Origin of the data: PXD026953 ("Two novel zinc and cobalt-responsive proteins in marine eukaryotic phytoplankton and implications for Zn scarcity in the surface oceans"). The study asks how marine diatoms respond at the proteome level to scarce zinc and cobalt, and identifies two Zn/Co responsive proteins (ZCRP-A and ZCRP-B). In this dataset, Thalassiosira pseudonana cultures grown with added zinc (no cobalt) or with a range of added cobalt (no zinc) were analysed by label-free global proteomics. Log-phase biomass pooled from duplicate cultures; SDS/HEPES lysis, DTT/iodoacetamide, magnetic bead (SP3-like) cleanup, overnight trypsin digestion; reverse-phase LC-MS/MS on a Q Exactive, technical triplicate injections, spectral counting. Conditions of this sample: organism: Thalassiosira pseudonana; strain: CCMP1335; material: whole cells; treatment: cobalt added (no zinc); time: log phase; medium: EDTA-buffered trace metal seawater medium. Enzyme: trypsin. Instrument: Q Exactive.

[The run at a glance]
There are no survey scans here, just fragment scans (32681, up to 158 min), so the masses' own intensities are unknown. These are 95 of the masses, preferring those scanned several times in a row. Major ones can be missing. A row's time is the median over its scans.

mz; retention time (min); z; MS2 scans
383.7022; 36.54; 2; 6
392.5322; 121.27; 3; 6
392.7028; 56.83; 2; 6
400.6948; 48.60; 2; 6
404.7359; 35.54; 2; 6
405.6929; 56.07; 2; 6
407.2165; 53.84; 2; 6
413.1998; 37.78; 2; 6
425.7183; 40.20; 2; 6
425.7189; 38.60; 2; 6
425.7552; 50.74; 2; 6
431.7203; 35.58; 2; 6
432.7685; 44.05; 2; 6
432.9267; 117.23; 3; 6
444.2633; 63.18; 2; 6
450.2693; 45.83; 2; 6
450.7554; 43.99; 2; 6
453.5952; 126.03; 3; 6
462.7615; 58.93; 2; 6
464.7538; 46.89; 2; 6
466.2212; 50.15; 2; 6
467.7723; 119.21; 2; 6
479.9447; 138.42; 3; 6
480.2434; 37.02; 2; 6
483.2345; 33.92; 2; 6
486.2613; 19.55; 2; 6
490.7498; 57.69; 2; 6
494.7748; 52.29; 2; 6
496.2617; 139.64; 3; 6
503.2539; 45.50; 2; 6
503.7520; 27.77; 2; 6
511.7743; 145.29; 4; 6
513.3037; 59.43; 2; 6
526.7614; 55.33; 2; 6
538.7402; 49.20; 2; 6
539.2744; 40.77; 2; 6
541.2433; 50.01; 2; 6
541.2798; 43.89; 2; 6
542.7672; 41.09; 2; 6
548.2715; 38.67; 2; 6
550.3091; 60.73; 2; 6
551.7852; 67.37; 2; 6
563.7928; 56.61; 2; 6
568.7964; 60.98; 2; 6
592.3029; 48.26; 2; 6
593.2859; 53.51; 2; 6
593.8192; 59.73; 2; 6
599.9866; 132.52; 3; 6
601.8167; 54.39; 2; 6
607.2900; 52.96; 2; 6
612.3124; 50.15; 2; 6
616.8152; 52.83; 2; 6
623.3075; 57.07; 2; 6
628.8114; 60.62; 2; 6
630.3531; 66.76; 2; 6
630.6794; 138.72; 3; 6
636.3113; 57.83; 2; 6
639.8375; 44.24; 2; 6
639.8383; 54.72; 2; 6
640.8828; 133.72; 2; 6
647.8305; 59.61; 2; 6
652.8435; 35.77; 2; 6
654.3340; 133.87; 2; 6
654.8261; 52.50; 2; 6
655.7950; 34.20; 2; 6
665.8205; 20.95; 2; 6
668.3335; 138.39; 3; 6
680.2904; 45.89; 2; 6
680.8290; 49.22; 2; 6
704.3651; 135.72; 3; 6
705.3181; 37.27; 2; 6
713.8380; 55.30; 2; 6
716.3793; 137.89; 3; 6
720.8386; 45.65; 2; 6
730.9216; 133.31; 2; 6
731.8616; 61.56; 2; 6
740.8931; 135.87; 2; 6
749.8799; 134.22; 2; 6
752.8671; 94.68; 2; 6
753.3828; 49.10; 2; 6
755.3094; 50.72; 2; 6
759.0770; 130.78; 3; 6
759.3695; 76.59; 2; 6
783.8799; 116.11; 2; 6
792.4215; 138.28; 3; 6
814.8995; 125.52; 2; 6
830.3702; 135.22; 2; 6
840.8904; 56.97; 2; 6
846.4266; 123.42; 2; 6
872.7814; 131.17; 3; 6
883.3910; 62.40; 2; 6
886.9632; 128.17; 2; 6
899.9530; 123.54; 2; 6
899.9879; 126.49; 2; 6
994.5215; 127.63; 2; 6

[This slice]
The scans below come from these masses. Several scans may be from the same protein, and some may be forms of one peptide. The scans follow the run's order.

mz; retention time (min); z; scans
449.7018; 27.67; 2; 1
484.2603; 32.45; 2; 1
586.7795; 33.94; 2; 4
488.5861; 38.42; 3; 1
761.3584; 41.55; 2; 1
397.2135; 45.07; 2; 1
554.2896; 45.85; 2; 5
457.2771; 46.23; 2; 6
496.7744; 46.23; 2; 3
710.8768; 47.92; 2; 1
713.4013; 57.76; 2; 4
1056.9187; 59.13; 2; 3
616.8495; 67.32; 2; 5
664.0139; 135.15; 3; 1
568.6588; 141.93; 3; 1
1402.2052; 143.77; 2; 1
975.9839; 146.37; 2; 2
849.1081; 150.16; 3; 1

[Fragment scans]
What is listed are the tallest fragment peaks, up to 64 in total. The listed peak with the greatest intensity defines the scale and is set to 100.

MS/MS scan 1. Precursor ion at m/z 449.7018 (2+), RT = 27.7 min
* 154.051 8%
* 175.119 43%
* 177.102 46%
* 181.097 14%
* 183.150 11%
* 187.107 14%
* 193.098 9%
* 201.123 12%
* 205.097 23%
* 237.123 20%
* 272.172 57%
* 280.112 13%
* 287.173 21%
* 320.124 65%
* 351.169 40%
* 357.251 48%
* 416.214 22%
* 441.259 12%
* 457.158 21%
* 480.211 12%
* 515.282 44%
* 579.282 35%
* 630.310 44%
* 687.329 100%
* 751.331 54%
Best candidate: FGDVEGM(ox)K
Est. probability: 99%
Fragment matches:
m/z 687.33: y7-CH4SO
m/z 320.12: b3
m/z 751.33: y7
m/z 177.10: a2
m/z 630.31: y6-CH4SO
m/z 515.28: y5-CH4SO
m/z 351.17: y3
m/z 579.28: y5
m/z 205.10: b2
m/z 416.21: y4-CH4SO
m/z 287.17: y3-CH4SO
m/z 480.21: y4

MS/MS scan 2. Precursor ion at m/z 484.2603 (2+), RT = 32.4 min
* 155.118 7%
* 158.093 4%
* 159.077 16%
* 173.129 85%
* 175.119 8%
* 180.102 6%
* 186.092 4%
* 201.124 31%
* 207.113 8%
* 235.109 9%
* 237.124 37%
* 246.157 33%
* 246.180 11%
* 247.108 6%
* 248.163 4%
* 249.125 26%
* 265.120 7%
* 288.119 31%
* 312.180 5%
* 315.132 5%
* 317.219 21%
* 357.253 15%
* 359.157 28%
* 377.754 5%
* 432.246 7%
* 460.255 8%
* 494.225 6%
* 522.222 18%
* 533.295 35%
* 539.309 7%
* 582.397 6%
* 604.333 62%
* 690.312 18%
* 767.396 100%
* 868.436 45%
Best candidate: VTYATDAVK
Est. probability: 99%
Fragment matches:
m/z 767.40: y7
m/z 173.13: a2
m/z 604.33: y6
m/z 868.44: y8
m/z 237.12: internal-TY-CO
m/z 533.30: y5
m/z 201.12: b2
m/z 288.12: internal-ATD
m/z 359.16: internal-ATDA
m/z 317.22: y3
m/z 246.18: y2
m/z 235.11: internal-YA
m/z 207.11: internal-YA-CO
m/z 265.12: internal-TY
m/z 432.25: y4
m/z 247.11: internal-TY-H2O

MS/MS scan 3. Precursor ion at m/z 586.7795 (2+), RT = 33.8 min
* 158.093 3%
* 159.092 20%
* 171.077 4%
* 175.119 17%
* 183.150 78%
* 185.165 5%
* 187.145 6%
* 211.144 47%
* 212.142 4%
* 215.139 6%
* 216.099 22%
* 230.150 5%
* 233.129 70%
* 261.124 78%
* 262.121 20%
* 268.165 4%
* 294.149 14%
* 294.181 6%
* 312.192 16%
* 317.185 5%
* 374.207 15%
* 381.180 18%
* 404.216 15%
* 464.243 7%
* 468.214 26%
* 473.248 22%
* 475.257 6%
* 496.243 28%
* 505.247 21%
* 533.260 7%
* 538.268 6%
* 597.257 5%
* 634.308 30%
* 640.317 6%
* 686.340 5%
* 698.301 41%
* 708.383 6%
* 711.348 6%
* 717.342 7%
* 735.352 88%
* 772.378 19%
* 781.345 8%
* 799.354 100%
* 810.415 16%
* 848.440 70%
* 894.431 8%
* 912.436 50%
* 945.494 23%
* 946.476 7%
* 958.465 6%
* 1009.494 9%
Best candidate: YPLTTESSM(ox)K
Est. probability: 99%
Fragment matches:
m/z 799.35: y7
m/z 735.35: y7-CH4SO
m/z 261.12: b2
m/z 183.15: internal-PL-CO
m/z 848.44: y8-CH4SO
m/z 233.13: a2
m/z 912.44: y8
m/z 211.14: internal-PL
m/z 698.30: y6
m/z 634.31: y6-CH4SO
m/z 496.24: y9-H2O²⁺
m/z 468.21: y4
m/z 945.49: y9-CH4SO
m/z 473.25: y9-CH4SO²⁺
m/z 505.25: y9²⁺
m/z 381.18: y3
m/z 312.19: internal-PLT
m/z 374.21: b3
m/z 404.22: y4-CH4SO
m/z 294.15: y2
m/z 1009.49: y9
m/z 781.35: y7-H2O
m/z 894.43: y8-H2O
m/z 533.26: y5-CH4SO
m/z 294.18: internal-PLT-H2O
m/z 187.15: internal-LT-CO
m/z 215.14: internal-LT
m/z 475.26: b4
m/z 597.26: y5
m/z 230.15: y2-CH4SO
m/z 317.19: y3-CH4SO

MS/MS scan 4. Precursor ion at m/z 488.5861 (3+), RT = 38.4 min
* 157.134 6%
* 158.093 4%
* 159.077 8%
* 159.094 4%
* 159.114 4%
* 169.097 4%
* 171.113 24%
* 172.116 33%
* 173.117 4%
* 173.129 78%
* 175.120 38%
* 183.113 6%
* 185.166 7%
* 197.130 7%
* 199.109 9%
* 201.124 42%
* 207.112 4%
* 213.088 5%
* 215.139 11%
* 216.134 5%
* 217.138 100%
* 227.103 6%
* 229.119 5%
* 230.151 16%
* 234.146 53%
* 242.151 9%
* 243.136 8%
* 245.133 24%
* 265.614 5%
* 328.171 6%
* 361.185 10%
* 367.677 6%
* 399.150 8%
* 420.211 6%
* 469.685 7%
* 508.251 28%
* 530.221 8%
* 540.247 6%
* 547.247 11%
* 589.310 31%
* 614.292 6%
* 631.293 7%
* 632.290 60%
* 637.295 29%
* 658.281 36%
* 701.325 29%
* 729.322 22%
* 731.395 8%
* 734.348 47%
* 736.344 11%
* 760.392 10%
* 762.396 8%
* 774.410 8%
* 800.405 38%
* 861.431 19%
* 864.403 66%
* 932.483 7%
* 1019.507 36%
Best candidate: MLTVSATKPDADSK
Est. probability: 99%
Fragment matches:
m/z 217.14: a2
m/z 632.29: y6
m/z 234.15: y2
m/z 1019.51: y10
m/z 245.13: b2
m/z 861.43: y8
m/z 760.39: y7
m/z 399.15: internal-PDAD
m/z 932.48: y9
m/z 328.17: b3-H2O
m/z 420.21: y4
m/z 216.13: y2-H2O

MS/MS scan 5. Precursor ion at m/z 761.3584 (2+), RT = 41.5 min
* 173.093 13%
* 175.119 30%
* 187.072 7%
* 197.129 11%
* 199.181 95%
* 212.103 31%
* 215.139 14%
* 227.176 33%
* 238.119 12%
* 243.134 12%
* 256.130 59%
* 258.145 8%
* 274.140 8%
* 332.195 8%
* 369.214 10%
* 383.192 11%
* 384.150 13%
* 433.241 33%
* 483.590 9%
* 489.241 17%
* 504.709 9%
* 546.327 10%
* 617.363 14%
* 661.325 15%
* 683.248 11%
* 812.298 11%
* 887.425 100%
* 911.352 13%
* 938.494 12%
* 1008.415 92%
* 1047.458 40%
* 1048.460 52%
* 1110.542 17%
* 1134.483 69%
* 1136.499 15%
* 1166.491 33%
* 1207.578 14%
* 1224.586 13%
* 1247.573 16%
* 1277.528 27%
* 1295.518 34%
Best candidate: IIEGTPVEC(cam)SEC(cam)K
Est. probability: 75%
Fragment matches:
m/z 199.18: a2
m/z 1008.42: y8
m/z 256.13: internal-GTP
m/z 1295.52: y11
m/z 1166.49: y10
m/z 227.18: b2
m/z 1277.53: y11-H2O
m/z 911.35: y7
m/z 238.12: internal-GTP-H2O
m/z 812.30: y6
m/z 683.25: y5
m/z 504.71: y8²⁺

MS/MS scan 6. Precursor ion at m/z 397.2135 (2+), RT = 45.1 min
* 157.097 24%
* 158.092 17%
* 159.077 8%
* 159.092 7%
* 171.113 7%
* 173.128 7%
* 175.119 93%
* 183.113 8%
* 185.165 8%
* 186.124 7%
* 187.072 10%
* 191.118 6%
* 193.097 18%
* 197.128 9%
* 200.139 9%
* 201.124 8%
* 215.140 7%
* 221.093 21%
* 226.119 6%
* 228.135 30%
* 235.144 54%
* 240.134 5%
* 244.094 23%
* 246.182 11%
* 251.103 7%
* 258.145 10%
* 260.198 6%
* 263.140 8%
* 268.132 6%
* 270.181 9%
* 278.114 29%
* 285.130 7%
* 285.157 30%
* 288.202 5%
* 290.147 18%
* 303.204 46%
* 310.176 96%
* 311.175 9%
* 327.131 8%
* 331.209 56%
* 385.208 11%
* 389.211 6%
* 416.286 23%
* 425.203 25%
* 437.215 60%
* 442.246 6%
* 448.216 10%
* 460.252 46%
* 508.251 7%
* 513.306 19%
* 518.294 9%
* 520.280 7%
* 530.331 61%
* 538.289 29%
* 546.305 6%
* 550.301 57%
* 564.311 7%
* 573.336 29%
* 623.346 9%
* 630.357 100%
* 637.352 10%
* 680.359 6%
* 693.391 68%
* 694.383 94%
Best candidate: YGLEGVR
Est. probability: 98%
Fragment matches:
m/z 630.36: y6
m/z 175.12: y1
m/z 331.21: y3
m/z 460.25: y4
m/z 573.34: y5
m/z 221.09: b2
m/z 193.10: a2
m/z 158.09: y1-NH3
m/z 442.25: y4-H2O

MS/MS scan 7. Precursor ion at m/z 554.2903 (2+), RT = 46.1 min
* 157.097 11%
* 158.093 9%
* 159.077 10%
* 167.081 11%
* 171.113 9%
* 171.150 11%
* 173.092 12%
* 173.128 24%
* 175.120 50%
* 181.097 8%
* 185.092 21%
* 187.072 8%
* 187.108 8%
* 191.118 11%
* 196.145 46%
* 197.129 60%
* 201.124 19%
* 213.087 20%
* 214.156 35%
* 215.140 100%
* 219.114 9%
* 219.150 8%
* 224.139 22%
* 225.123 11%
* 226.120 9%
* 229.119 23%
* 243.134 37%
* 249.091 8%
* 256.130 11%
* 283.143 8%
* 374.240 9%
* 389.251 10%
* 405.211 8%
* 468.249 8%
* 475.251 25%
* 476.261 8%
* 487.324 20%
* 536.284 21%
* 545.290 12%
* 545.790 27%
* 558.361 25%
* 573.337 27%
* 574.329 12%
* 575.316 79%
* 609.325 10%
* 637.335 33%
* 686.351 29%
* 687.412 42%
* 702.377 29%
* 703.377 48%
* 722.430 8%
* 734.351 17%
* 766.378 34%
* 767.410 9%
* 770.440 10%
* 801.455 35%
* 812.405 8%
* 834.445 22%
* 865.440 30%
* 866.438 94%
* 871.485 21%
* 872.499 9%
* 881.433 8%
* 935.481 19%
Best candidate: EIVETTIM(ox)R
Est. probability: 99%
Fragment matches:
m/z 215.14: a2
m/z 175.12: y1
m/z 243.13: b2
m/z 766.38: y6
m/z 637.34: y5
m/z 865.44: y7
m/z 702.38: y6-CH4SO
m/z 573.34: y5-CH4SO
m/z 536.28: y4
m/z 545.29: precursor-H2O²⁺
m/z 225.12: b2-H2O
m/z 158.09: y1-NH3

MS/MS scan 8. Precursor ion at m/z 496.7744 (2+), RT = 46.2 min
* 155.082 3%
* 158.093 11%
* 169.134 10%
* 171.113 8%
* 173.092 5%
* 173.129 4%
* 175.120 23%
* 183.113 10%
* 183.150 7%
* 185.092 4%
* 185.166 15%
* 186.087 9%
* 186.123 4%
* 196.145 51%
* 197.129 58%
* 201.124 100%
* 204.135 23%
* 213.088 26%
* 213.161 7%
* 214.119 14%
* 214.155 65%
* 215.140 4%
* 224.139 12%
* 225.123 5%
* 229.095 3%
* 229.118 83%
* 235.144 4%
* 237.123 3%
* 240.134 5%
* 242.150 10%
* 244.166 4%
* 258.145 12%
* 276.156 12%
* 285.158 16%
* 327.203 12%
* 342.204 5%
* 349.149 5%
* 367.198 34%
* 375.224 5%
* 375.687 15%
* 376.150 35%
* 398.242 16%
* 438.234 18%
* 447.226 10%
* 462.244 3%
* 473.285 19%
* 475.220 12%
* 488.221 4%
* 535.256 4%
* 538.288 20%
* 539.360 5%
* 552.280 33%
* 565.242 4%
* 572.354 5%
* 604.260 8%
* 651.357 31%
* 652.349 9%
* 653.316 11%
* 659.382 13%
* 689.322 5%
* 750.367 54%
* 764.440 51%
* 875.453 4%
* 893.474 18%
Best candidate: VEIVNAYGK
Est. probability: 99%
Fragment matches:
m/z 201.12: a2
m/z 229.12: b2
m/z 764.44: y7
m/z 367.20: y3
m/z 552.28: y5
m/z 651.36: y6
m/z 204.14: y2
m/z 538.29: b5-NH3
m/z 438.23: y4
m/z 893.47: y8
m/z 285.16: internal-VNA
m/z 398.24: internal-IVNA
m/z 327.20: internal-IVN
m/z 342.20: b3
m/z 349.15: internal-NAY
m/z 875.45: y8-H2O
m/z 535.26: y5-NH3
m/z 186.12: y2-H2O

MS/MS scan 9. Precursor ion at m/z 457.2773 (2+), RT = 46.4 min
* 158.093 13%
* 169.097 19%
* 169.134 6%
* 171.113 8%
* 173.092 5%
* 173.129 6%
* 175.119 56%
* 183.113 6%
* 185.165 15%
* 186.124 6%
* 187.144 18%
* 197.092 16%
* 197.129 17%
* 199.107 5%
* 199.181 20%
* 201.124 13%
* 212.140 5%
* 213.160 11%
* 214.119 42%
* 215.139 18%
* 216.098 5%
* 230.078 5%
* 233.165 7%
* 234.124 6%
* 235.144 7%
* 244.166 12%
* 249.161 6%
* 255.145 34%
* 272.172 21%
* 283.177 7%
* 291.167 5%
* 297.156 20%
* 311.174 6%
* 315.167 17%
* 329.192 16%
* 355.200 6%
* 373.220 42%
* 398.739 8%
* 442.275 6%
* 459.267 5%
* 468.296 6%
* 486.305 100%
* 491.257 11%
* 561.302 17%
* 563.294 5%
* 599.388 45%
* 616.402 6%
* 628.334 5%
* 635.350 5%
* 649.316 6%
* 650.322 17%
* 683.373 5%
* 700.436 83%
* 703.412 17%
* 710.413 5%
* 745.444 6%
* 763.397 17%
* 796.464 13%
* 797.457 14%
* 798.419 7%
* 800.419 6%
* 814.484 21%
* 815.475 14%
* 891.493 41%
Best candidate: VNTLITPR
Est. probability: 99%
Fragment matches:
m/z 486.31: y4
m/z 700.44: y6
m/z 175.12: y1
m/z 599.39: y5
m/z 373.22: y3
m/z 214.12: b2
m/z 255.15: y2-NH3
m/z 272.17: y2
m/z 814.48: y7
m/z 297.16: b3-H2O
m/z 215.14: internal-TL
m/z 187.14: internal-TL-CO
m/z 197.13: internal-TL-H2O
m/z 315.17: b3
m/z 197.09: b2-NH3
m/z 797.46: y7-NH3
m/z 796.46: y7-H2O
m/z 158.09: y1-NH3
m/z 171.11: internal-TP-CO
m/z 398.74: y7-H2O²⁺
m/z 235.14: y4-NH3²⁺
m/z 468.30: y4-H2O
m/z 186.12: a2
m/z 216.10: internal-NT
m/z 199.11: internal-TP

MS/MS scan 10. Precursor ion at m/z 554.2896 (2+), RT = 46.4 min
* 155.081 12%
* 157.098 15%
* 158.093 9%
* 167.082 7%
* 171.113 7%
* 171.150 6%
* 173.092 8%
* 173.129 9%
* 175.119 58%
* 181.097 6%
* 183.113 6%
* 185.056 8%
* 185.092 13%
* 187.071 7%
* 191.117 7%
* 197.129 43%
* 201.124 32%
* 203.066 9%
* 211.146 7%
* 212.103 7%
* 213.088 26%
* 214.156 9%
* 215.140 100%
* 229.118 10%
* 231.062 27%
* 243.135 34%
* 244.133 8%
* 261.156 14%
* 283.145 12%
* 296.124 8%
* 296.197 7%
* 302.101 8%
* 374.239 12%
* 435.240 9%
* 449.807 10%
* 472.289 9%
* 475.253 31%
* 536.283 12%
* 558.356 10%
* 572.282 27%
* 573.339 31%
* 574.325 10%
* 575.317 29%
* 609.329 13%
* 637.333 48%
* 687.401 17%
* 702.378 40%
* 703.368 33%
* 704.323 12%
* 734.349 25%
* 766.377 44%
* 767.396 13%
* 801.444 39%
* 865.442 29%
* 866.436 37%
Same precursor as scan 7 and at about the same time. Recurring here: scan 7's b2, y1, y4, y5, y6 and y7.
Best candidate: EIVETTIM(ox)R
Est. probability: 99%
Fragment matches:
m/z 215.14: a2
m/z 175.12: y1
m/z 637.33: y5
m/z 766.38: y6
m/z 702.38: y6-CH4SO
m/z 801.44: y7-CH4SO
m/z 243.14: b2
m/z 573.34: y5-CH4SO
m/z 865.44: y7
m/z 572.28: b5
m/z 536.28: y4
m/z 158.09: y1-NH3
m/z 472.29: y4-CH4SO
m/z 435.24: y3

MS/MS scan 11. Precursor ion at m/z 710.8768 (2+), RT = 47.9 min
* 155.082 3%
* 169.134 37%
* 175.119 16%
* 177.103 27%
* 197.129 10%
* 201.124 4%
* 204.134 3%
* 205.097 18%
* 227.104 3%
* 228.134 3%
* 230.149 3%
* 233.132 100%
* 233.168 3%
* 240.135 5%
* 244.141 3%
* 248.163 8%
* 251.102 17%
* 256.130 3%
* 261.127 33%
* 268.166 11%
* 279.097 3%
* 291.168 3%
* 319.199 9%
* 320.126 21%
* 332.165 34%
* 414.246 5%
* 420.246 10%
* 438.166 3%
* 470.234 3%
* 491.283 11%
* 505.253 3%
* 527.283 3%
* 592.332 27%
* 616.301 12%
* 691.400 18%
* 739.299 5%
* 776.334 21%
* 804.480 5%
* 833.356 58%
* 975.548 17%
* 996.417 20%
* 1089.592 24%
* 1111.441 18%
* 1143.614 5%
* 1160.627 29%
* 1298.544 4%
Best candidate: M(ox)IANGNIVTATATK
Est. probability: 99%
Fragment matches:
m/z 233.13: a2
m/z 332.17: b3
m/z 261.13: b2
m/z 1160.63: y12
m/z 592.33: y6
m/z 1089.59: y11
m/z 691.40: y7
m/z 975.55: y10
m/z 491.28: y5
m/z 268.17: b3-CH4SO
m/z 420.25: y4
m/z 197.13: b2-CH4SO
m/z 319.20: y3
m/z 248.16: y2
m/z 804.48: y8
m/z 201.12: internal-VT
m/z 228.13: internal-NI
m/z 230.15: y2-H2O

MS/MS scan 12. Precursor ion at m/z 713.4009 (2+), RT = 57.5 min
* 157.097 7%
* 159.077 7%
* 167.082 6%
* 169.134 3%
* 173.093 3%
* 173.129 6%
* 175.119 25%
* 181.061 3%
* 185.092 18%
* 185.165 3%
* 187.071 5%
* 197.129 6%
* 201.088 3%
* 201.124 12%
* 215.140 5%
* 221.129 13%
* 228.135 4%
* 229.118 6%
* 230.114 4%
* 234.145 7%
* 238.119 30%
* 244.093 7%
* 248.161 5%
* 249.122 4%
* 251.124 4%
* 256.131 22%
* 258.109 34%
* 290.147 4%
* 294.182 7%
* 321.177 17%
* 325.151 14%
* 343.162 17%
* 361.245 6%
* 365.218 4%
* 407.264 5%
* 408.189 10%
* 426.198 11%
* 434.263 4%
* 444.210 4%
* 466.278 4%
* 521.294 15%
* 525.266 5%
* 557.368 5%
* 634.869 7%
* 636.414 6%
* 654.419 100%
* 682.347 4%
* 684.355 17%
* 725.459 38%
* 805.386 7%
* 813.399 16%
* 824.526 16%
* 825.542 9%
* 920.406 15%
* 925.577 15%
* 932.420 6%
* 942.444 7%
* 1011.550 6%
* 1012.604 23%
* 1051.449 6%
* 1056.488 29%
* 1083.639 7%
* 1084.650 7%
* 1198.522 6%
Best candidate: ASPSASTVAPPVLTK
Est. probability: 99%
Fragment matches:
m/z 654.42: y6
m/z 725.46: y7
m/z 238.12: b3-H2O
m/z 1012.60: y10
m/z 256.13: b3
m/z 185.09: internal-SP
m/z 343.16: b4
m/z 824.53: y8
m/z 925.58: y9
m/z 325.15: b4-H2O
m/z 201.12: internal-TV
m/z 1084.65: y11 iso1
m/z 1083.64: y11
m/z 157.10: internal-SP-CO
m/z 159.08: b2
m/z 294.18: internal-PPV
m/z 167.08: internal-SP-H2O
m/z 636.41: y6-H2O
m/z 361.25: y3
m/z 173.13: internal-TV-CO
m/z 197.13: internal-PV
m/z 407.26: internal-PPVL
m/z 557.37: y5
m/z 248.16: y2
m/z 215.14: internal-LT
m/z 365.22: internal-VAPP
m/z 228.14: a3
m/z 444.21: internal-PSAST
m/z 169.13: internal-PV-CO
Probably mixed in: AGELNEEYSLSSK (2+, m/z 713.84): y2 234.15, b3 258.11, y3 321.18, y4 434.26, y5 521.29, y6 684.36, y7 813.40, y8 942.44, y9 1056.49

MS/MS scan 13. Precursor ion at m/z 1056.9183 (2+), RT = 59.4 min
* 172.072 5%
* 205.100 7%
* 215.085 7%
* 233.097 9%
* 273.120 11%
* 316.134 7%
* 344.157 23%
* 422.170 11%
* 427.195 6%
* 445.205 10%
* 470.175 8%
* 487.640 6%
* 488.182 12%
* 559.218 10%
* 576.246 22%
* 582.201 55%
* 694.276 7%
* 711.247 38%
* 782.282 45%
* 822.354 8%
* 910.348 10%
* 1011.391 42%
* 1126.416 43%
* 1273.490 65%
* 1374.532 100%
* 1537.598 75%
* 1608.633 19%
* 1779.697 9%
Best candidate: unassigned

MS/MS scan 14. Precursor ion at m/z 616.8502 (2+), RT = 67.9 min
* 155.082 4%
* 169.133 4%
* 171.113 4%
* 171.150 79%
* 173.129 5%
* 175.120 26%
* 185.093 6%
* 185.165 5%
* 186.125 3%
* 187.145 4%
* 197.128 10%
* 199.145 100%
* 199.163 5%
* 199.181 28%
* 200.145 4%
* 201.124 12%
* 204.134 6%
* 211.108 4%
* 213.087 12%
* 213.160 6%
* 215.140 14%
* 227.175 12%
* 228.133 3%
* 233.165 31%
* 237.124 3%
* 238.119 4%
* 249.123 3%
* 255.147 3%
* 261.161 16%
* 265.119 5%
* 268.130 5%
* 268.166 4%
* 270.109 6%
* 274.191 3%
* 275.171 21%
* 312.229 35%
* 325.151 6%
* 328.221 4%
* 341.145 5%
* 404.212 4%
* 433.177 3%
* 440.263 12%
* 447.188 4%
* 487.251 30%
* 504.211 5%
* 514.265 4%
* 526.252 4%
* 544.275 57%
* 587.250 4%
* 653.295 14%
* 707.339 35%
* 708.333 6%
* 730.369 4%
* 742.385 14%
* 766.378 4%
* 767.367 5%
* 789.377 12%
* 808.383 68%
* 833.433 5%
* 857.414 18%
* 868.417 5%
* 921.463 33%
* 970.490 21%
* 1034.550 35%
Best candidate: VVLITYGPDAGK
Est. probability: 99%
Fragment matches:
m/z 199.15: b2
m/z 171.15: a2
m/z 808.38: y8
m/z 544.28: y6
m/z 1034.55: y10
m/z 707.34: y7
m/z 312.23: b3
m/z 921.46: y9
m/z 487.25: y5
m/z 199.18: internal-LI-CO
m/z 275.17: y3
m/z 215.14: internal-IT
m/z 213.09: internal-PD
m/z 227.18: internal-LI
m/z 197.13: internal-IT-H2O
m/z 213.16: internal-VL
m/z 185.09: internal-PD-CO
m/z 204.13: y2
m/z 270.11: internal-GPD
m/z 265.12: internal-TY
m/z 185.17: internal-VL-CO
m/z 341.15: internal-GPDA
m/z 187.15: internal-IT-CO
m/z 155.08: internal-GP
m/z 200.15: b2 iso1
m/z 328.22: internal-LIT
m/z 186.13: y2-H2O
m/z 237.12: internal-TY-CO

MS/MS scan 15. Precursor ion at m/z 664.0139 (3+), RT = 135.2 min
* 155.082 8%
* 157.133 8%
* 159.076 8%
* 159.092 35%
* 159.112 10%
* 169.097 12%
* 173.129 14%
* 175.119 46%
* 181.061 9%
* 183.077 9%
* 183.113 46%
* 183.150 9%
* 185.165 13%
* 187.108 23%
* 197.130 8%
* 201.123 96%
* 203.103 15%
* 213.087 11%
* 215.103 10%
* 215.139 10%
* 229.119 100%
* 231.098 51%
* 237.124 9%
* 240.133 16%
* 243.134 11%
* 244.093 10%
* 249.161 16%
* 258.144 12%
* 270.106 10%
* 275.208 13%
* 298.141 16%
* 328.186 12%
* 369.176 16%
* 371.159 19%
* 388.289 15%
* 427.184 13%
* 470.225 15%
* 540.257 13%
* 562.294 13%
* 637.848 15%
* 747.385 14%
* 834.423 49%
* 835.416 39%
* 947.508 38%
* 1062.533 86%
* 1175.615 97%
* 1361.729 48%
Best candidate: LDVTEASVLDLSDDELKK
Est. probability: 99%
Fragment matches:
m/z 229.12: b2
m/z 1175.62: y10
m/z 201.12: a2
m/z 1062.53: y9
m/z 231.10: internal-TE
m/z 834.42: y7
m/z 1361.73: y12
m/z 947.51: y8
m/z 187.11: internal-SV
m/z 240.13: internal-ASV-H2O
m/z 203.10: internal-TE-CO
m/z 388.29: y3
m/z 637.85: y11²⁺
m/z 747.39: y6
m/z 275.21: y2
m/z 169.10: internal-SV-H2O
m/z 258.14: internal-ASV
m/z 328.19: b3
m/z 213.09: internal-TE-H2O
m/z 243.13: internal-EL
m/z 215.10: internal-DV
m/z 215.14: internal-EL-CO
m/z 159.11: internal-SV-CO
m/z 159.08: internal-AS

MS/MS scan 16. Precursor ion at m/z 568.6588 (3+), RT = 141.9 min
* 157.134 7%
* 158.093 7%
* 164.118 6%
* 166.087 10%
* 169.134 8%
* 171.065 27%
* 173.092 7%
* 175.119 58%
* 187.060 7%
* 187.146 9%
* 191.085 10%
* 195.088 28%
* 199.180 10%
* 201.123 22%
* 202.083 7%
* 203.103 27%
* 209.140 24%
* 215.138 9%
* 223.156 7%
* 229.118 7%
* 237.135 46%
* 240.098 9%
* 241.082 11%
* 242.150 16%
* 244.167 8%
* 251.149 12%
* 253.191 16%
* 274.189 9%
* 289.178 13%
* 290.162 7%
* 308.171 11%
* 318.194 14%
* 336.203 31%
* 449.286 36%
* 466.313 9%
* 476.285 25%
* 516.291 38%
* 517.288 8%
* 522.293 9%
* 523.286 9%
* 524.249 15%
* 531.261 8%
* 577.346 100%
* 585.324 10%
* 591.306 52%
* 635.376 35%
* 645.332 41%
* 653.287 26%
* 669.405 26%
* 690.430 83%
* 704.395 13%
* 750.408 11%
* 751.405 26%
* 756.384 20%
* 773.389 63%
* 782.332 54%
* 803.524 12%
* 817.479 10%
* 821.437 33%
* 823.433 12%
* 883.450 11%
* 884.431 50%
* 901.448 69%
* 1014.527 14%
Best candidate: HVVLQLLQQEQNVR
Est. probability: 99%
Fragment matches:
m/z 577.35: b5
m/z 690.43: b6
m/z 901.45: y7
m/z 773.39: y6
m/z 175.12: y1
m/z 884.43: y7-NH3
m/z 237.14: b2
m/z 645.33: y5
m/z 516.29: y4
m/z 449.29: b4
m/z 336.20: b3
m/z 209.14: a2
m/z 242.15: internal-LQ
m/z 1014.53: y8
m/z 318.19: b3-H2O
m/z 289.18: b5²⁺
m/z 803.52: b7
m/z 883.45: y7-H2O
m/z 274.19: y2
m/z 158.09: y1-NH3

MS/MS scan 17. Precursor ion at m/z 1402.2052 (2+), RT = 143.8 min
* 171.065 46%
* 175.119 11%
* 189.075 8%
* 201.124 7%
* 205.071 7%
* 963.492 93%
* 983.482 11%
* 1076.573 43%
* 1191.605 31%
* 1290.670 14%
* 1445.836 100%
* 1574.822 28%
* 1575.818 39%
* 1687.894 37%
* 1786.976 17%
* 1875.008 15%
Best candidate: FTETYESASVLGQVVDIPEALQYSR with an M+1 precursor
Est. probability: 90%
Fragment matches:
m/z 963.49: y8
m/z 1076.57: y9
m/z 1575.82: y14 iso1
m/z 1687.89: y15
m/z 1191.61: y10
m/z 1574.82: y14
m/z 1786.98: y16
m/z 1290.67: y11
m/z 175.12: y1

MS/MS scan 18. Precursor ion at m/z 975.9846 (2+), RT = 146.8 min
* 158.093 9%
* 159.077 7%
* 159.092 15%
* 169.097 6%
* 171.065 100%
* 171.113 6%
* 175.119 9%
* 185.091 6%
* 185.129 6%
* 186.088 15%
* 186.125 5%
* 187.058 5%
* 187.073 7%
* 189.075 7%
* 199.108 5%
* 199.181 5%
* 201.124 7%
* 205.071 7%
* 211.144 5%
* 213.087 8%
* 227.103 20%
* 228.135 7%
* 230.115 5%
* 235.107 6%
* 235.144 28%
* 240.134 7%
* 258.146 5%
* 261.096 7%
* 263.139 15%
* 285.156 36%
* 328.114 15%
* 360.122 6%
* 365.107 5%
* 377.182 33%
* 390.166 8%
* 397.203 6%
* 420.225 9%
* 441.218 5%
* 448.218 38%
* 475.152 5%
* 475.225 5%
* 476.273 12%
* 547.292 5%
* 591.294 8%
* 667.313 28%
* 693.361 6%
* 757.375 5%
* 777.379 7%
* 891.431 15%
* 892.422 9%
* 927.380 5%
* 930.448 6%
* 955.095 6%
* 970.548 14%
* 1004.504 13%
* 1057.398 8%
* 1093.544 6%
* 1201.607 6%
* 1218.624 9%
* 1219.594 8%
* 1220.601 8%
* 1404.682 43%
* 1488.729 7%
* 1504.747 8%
Best candidate: YVNAVWDVINWDTVEK
Est. probability: 99%
Fragment matches:
m/z 1404.68: y11
m/z 448.22: b4
m/z 285.16: internal-VNA
m/z 377.18: b3
m/z 235.14: a2
m/z 891.43: y7
m/z 159.09: immonium W
m/z 263.14: b2
m/z 1004.50: y8
m/z 476.27: y4
m/z 1218.62: y10
m/z 420.23: a4
m/z 591.29: y5
m/z 777.38: y6
m/z 930.45: b8-NH3
m/z 547.29: b5
m/z 258.15: y2-H2O

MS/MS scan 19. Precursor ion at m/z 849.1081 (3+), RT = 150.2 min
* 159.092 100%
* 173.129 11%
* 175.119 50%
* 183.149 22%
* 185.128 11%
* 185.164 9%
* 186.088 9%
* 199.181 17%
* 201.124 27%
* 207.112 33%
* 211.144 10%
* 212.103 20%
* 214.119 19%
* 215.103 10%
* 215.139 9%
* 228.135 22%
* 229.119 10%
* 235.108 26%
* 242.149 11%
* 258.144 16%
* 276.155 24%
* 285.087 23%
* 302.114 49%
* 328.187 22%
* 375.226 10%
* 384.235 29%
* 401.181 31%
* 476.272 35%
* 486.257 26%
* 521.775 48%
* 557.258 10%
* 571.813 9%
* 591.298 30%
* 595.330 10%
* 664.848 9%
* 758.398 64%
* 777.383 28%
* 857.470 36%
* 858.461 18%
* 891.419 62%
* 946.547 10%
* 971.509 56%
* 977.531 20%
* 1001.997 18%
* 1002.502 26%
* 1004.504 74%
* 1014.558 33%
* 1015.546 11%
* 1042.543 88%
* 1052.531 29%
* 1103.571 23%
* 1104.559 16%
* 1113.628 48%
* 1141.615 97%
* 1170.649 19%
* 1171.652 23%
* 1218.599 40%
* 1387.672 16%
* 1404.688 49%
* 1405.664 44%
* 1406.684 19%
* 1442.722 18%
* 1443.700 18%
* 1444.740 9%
Relative to scan 18, the neutral mass is about 594.35 Da heavier. The peaks in common include that scan's y4, y5, y6, y7, y8, y10 and y11. Moved by the same mass: scan 18's b2 to 857.47 (b7 here), b3 to 971.51 (b8 here), b4 to 1042.54 (b9 here), b5 to 1141.62 (b10 here).
Best candidate: NLRPNYVNAVWDVINWDTVEK
Est. probability: 90%
Fragment matches:
m/z 159.09: immonium W
m/z 1141.62: b10
m/z 1042.54: b9
m/z 1004.50: y8
m/z 758.40: b6
m/z 891.42: y7
m/z 971.51: b8
m/z 1404.69: y11
m/z 302.11: internal-WD
m/z 521.78: b9²⁺
m/z 1218.60: y10
m/z 857.47: b7
m/z 476.27: y4
m/z 401.18: internal-VWD
m/z 591.30: y5
m/z 384.24: b3
m/z 777.38: y6
m/z 201.12: internal-TV
m/z 486.26: b8²⁺
m/z 276.16: y2
m/z 1103.57: y9
m/z 328.19: internal-DVI
m/z 228.14: b2
m/z 212.10: internal-PN
m/z 214.12: internal-VN
m/z 1442.72: b12
m/z 258.14: y2-H2O
m/z 173.13: internal-TV-CO
m/z 375.23: y3
m/z 229.12: internal-VE
m/z 215.10: internal-DV
m/z 595.33: b5
m/z 186.09: internal-NA

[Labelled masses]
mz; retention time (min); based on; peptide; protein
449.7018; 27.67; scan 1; FGDVEGM(ox)K; Superoxide dismutase (B8C2J5)
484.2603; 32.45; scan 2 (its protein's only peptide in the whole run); VTYATDAVK; acetylglutamate kinase (B8BW88) (rests on one peptide)
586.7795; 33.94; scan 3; YPLTTESSM(ox)K; RL23a
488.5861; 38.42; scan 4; MLTVSATKPDADSK; PDZ domain-containing protein (B8BWS4)
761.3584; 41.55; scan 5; IIEGTPVEC(cam)SEC(cam)K (uncertain); J domain-containing protein (B8C522), if the peptide is right
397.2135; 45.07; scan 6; YGLEGVR; J domain-containing protein (B8C522)
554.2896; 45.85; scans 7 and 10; EIVETTIM(ox)R; PDZ domain-containing protein (B8BWS4)
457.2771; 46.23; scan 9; VNTLITPR; RL23a
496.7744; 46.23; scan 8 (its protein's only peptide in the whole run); VEIVNAYGK; Peptidase M11 gametolysin domain-containing protein (B8CEA9) (rests on one peptide)
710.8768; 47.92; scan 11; M(ox)IANGNIVTATATK; PDZ domain-containing protein (B8BWS4)
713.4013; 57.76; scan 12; ASPSASTVAPPVLTK; PDZ domain-containing protein (B8BWS4)
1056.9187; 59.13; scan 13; unlabelled; -
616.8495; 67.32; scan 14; VVLITYGPDAGK; RL14
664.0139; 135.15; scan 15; LDVTEASVLDLSDDELKK; NAD(P)-binding domain-containing protein (B8LBQ0)
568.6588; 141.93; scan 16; HVVLQLLQQEQNVR; NAD(P)-binding domain-containing protein (B8LBQ0)
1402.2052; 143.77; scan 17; FTETYESASVLGQVVDIPEALQYSR with an M+1 precursor; phosphatidyl-N-methylethanolamine N-methyltransferase (B5YMK1)
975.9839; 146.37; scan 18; YVNAVWDVINWDTVEK; Superoxide dismutase (B8C2J5)
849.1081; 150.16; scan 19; NLRPNYVNAVWDVINWDTVEK; Superoxide dismutase (B8C2J5)

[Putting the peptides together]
- Scans 1, 18 and 19: 3 peptides of Superoxide dismutase (THAPSDRAFT_40713, B8C2J5, Thalassiosira pseudonana). These scans cover residues 143-150 and 213-233 of its 241 residues.
- Scans 3 and 9: 2 peptides of RL23a, ribosomal protein 23a 60S large ribosomal subunit (RL23a, B8C438, Thalassiosira pseudonana). These scans cover residues 65-74 and 110-117 of its 142 residues.
- Scans 4, 7, 10, 11 and 12: 4 peptides of PDZ domain-containing protein (THAPSDRAFT_21595, B8BWS4, Thalassiosira pseudonana). These scans cover residues 477-490, 558-566, 922-935 and 1013-1027 of its 1129 residues.
- Scans 15 and 16: 2 peptides of NAD(P)-binding domain-containing protein (THAPSDRAFT_269557, B8LBQ0, Thalassiosira pseudonana). These scans cover residues 19-32 and 62-79 of its 256 residues.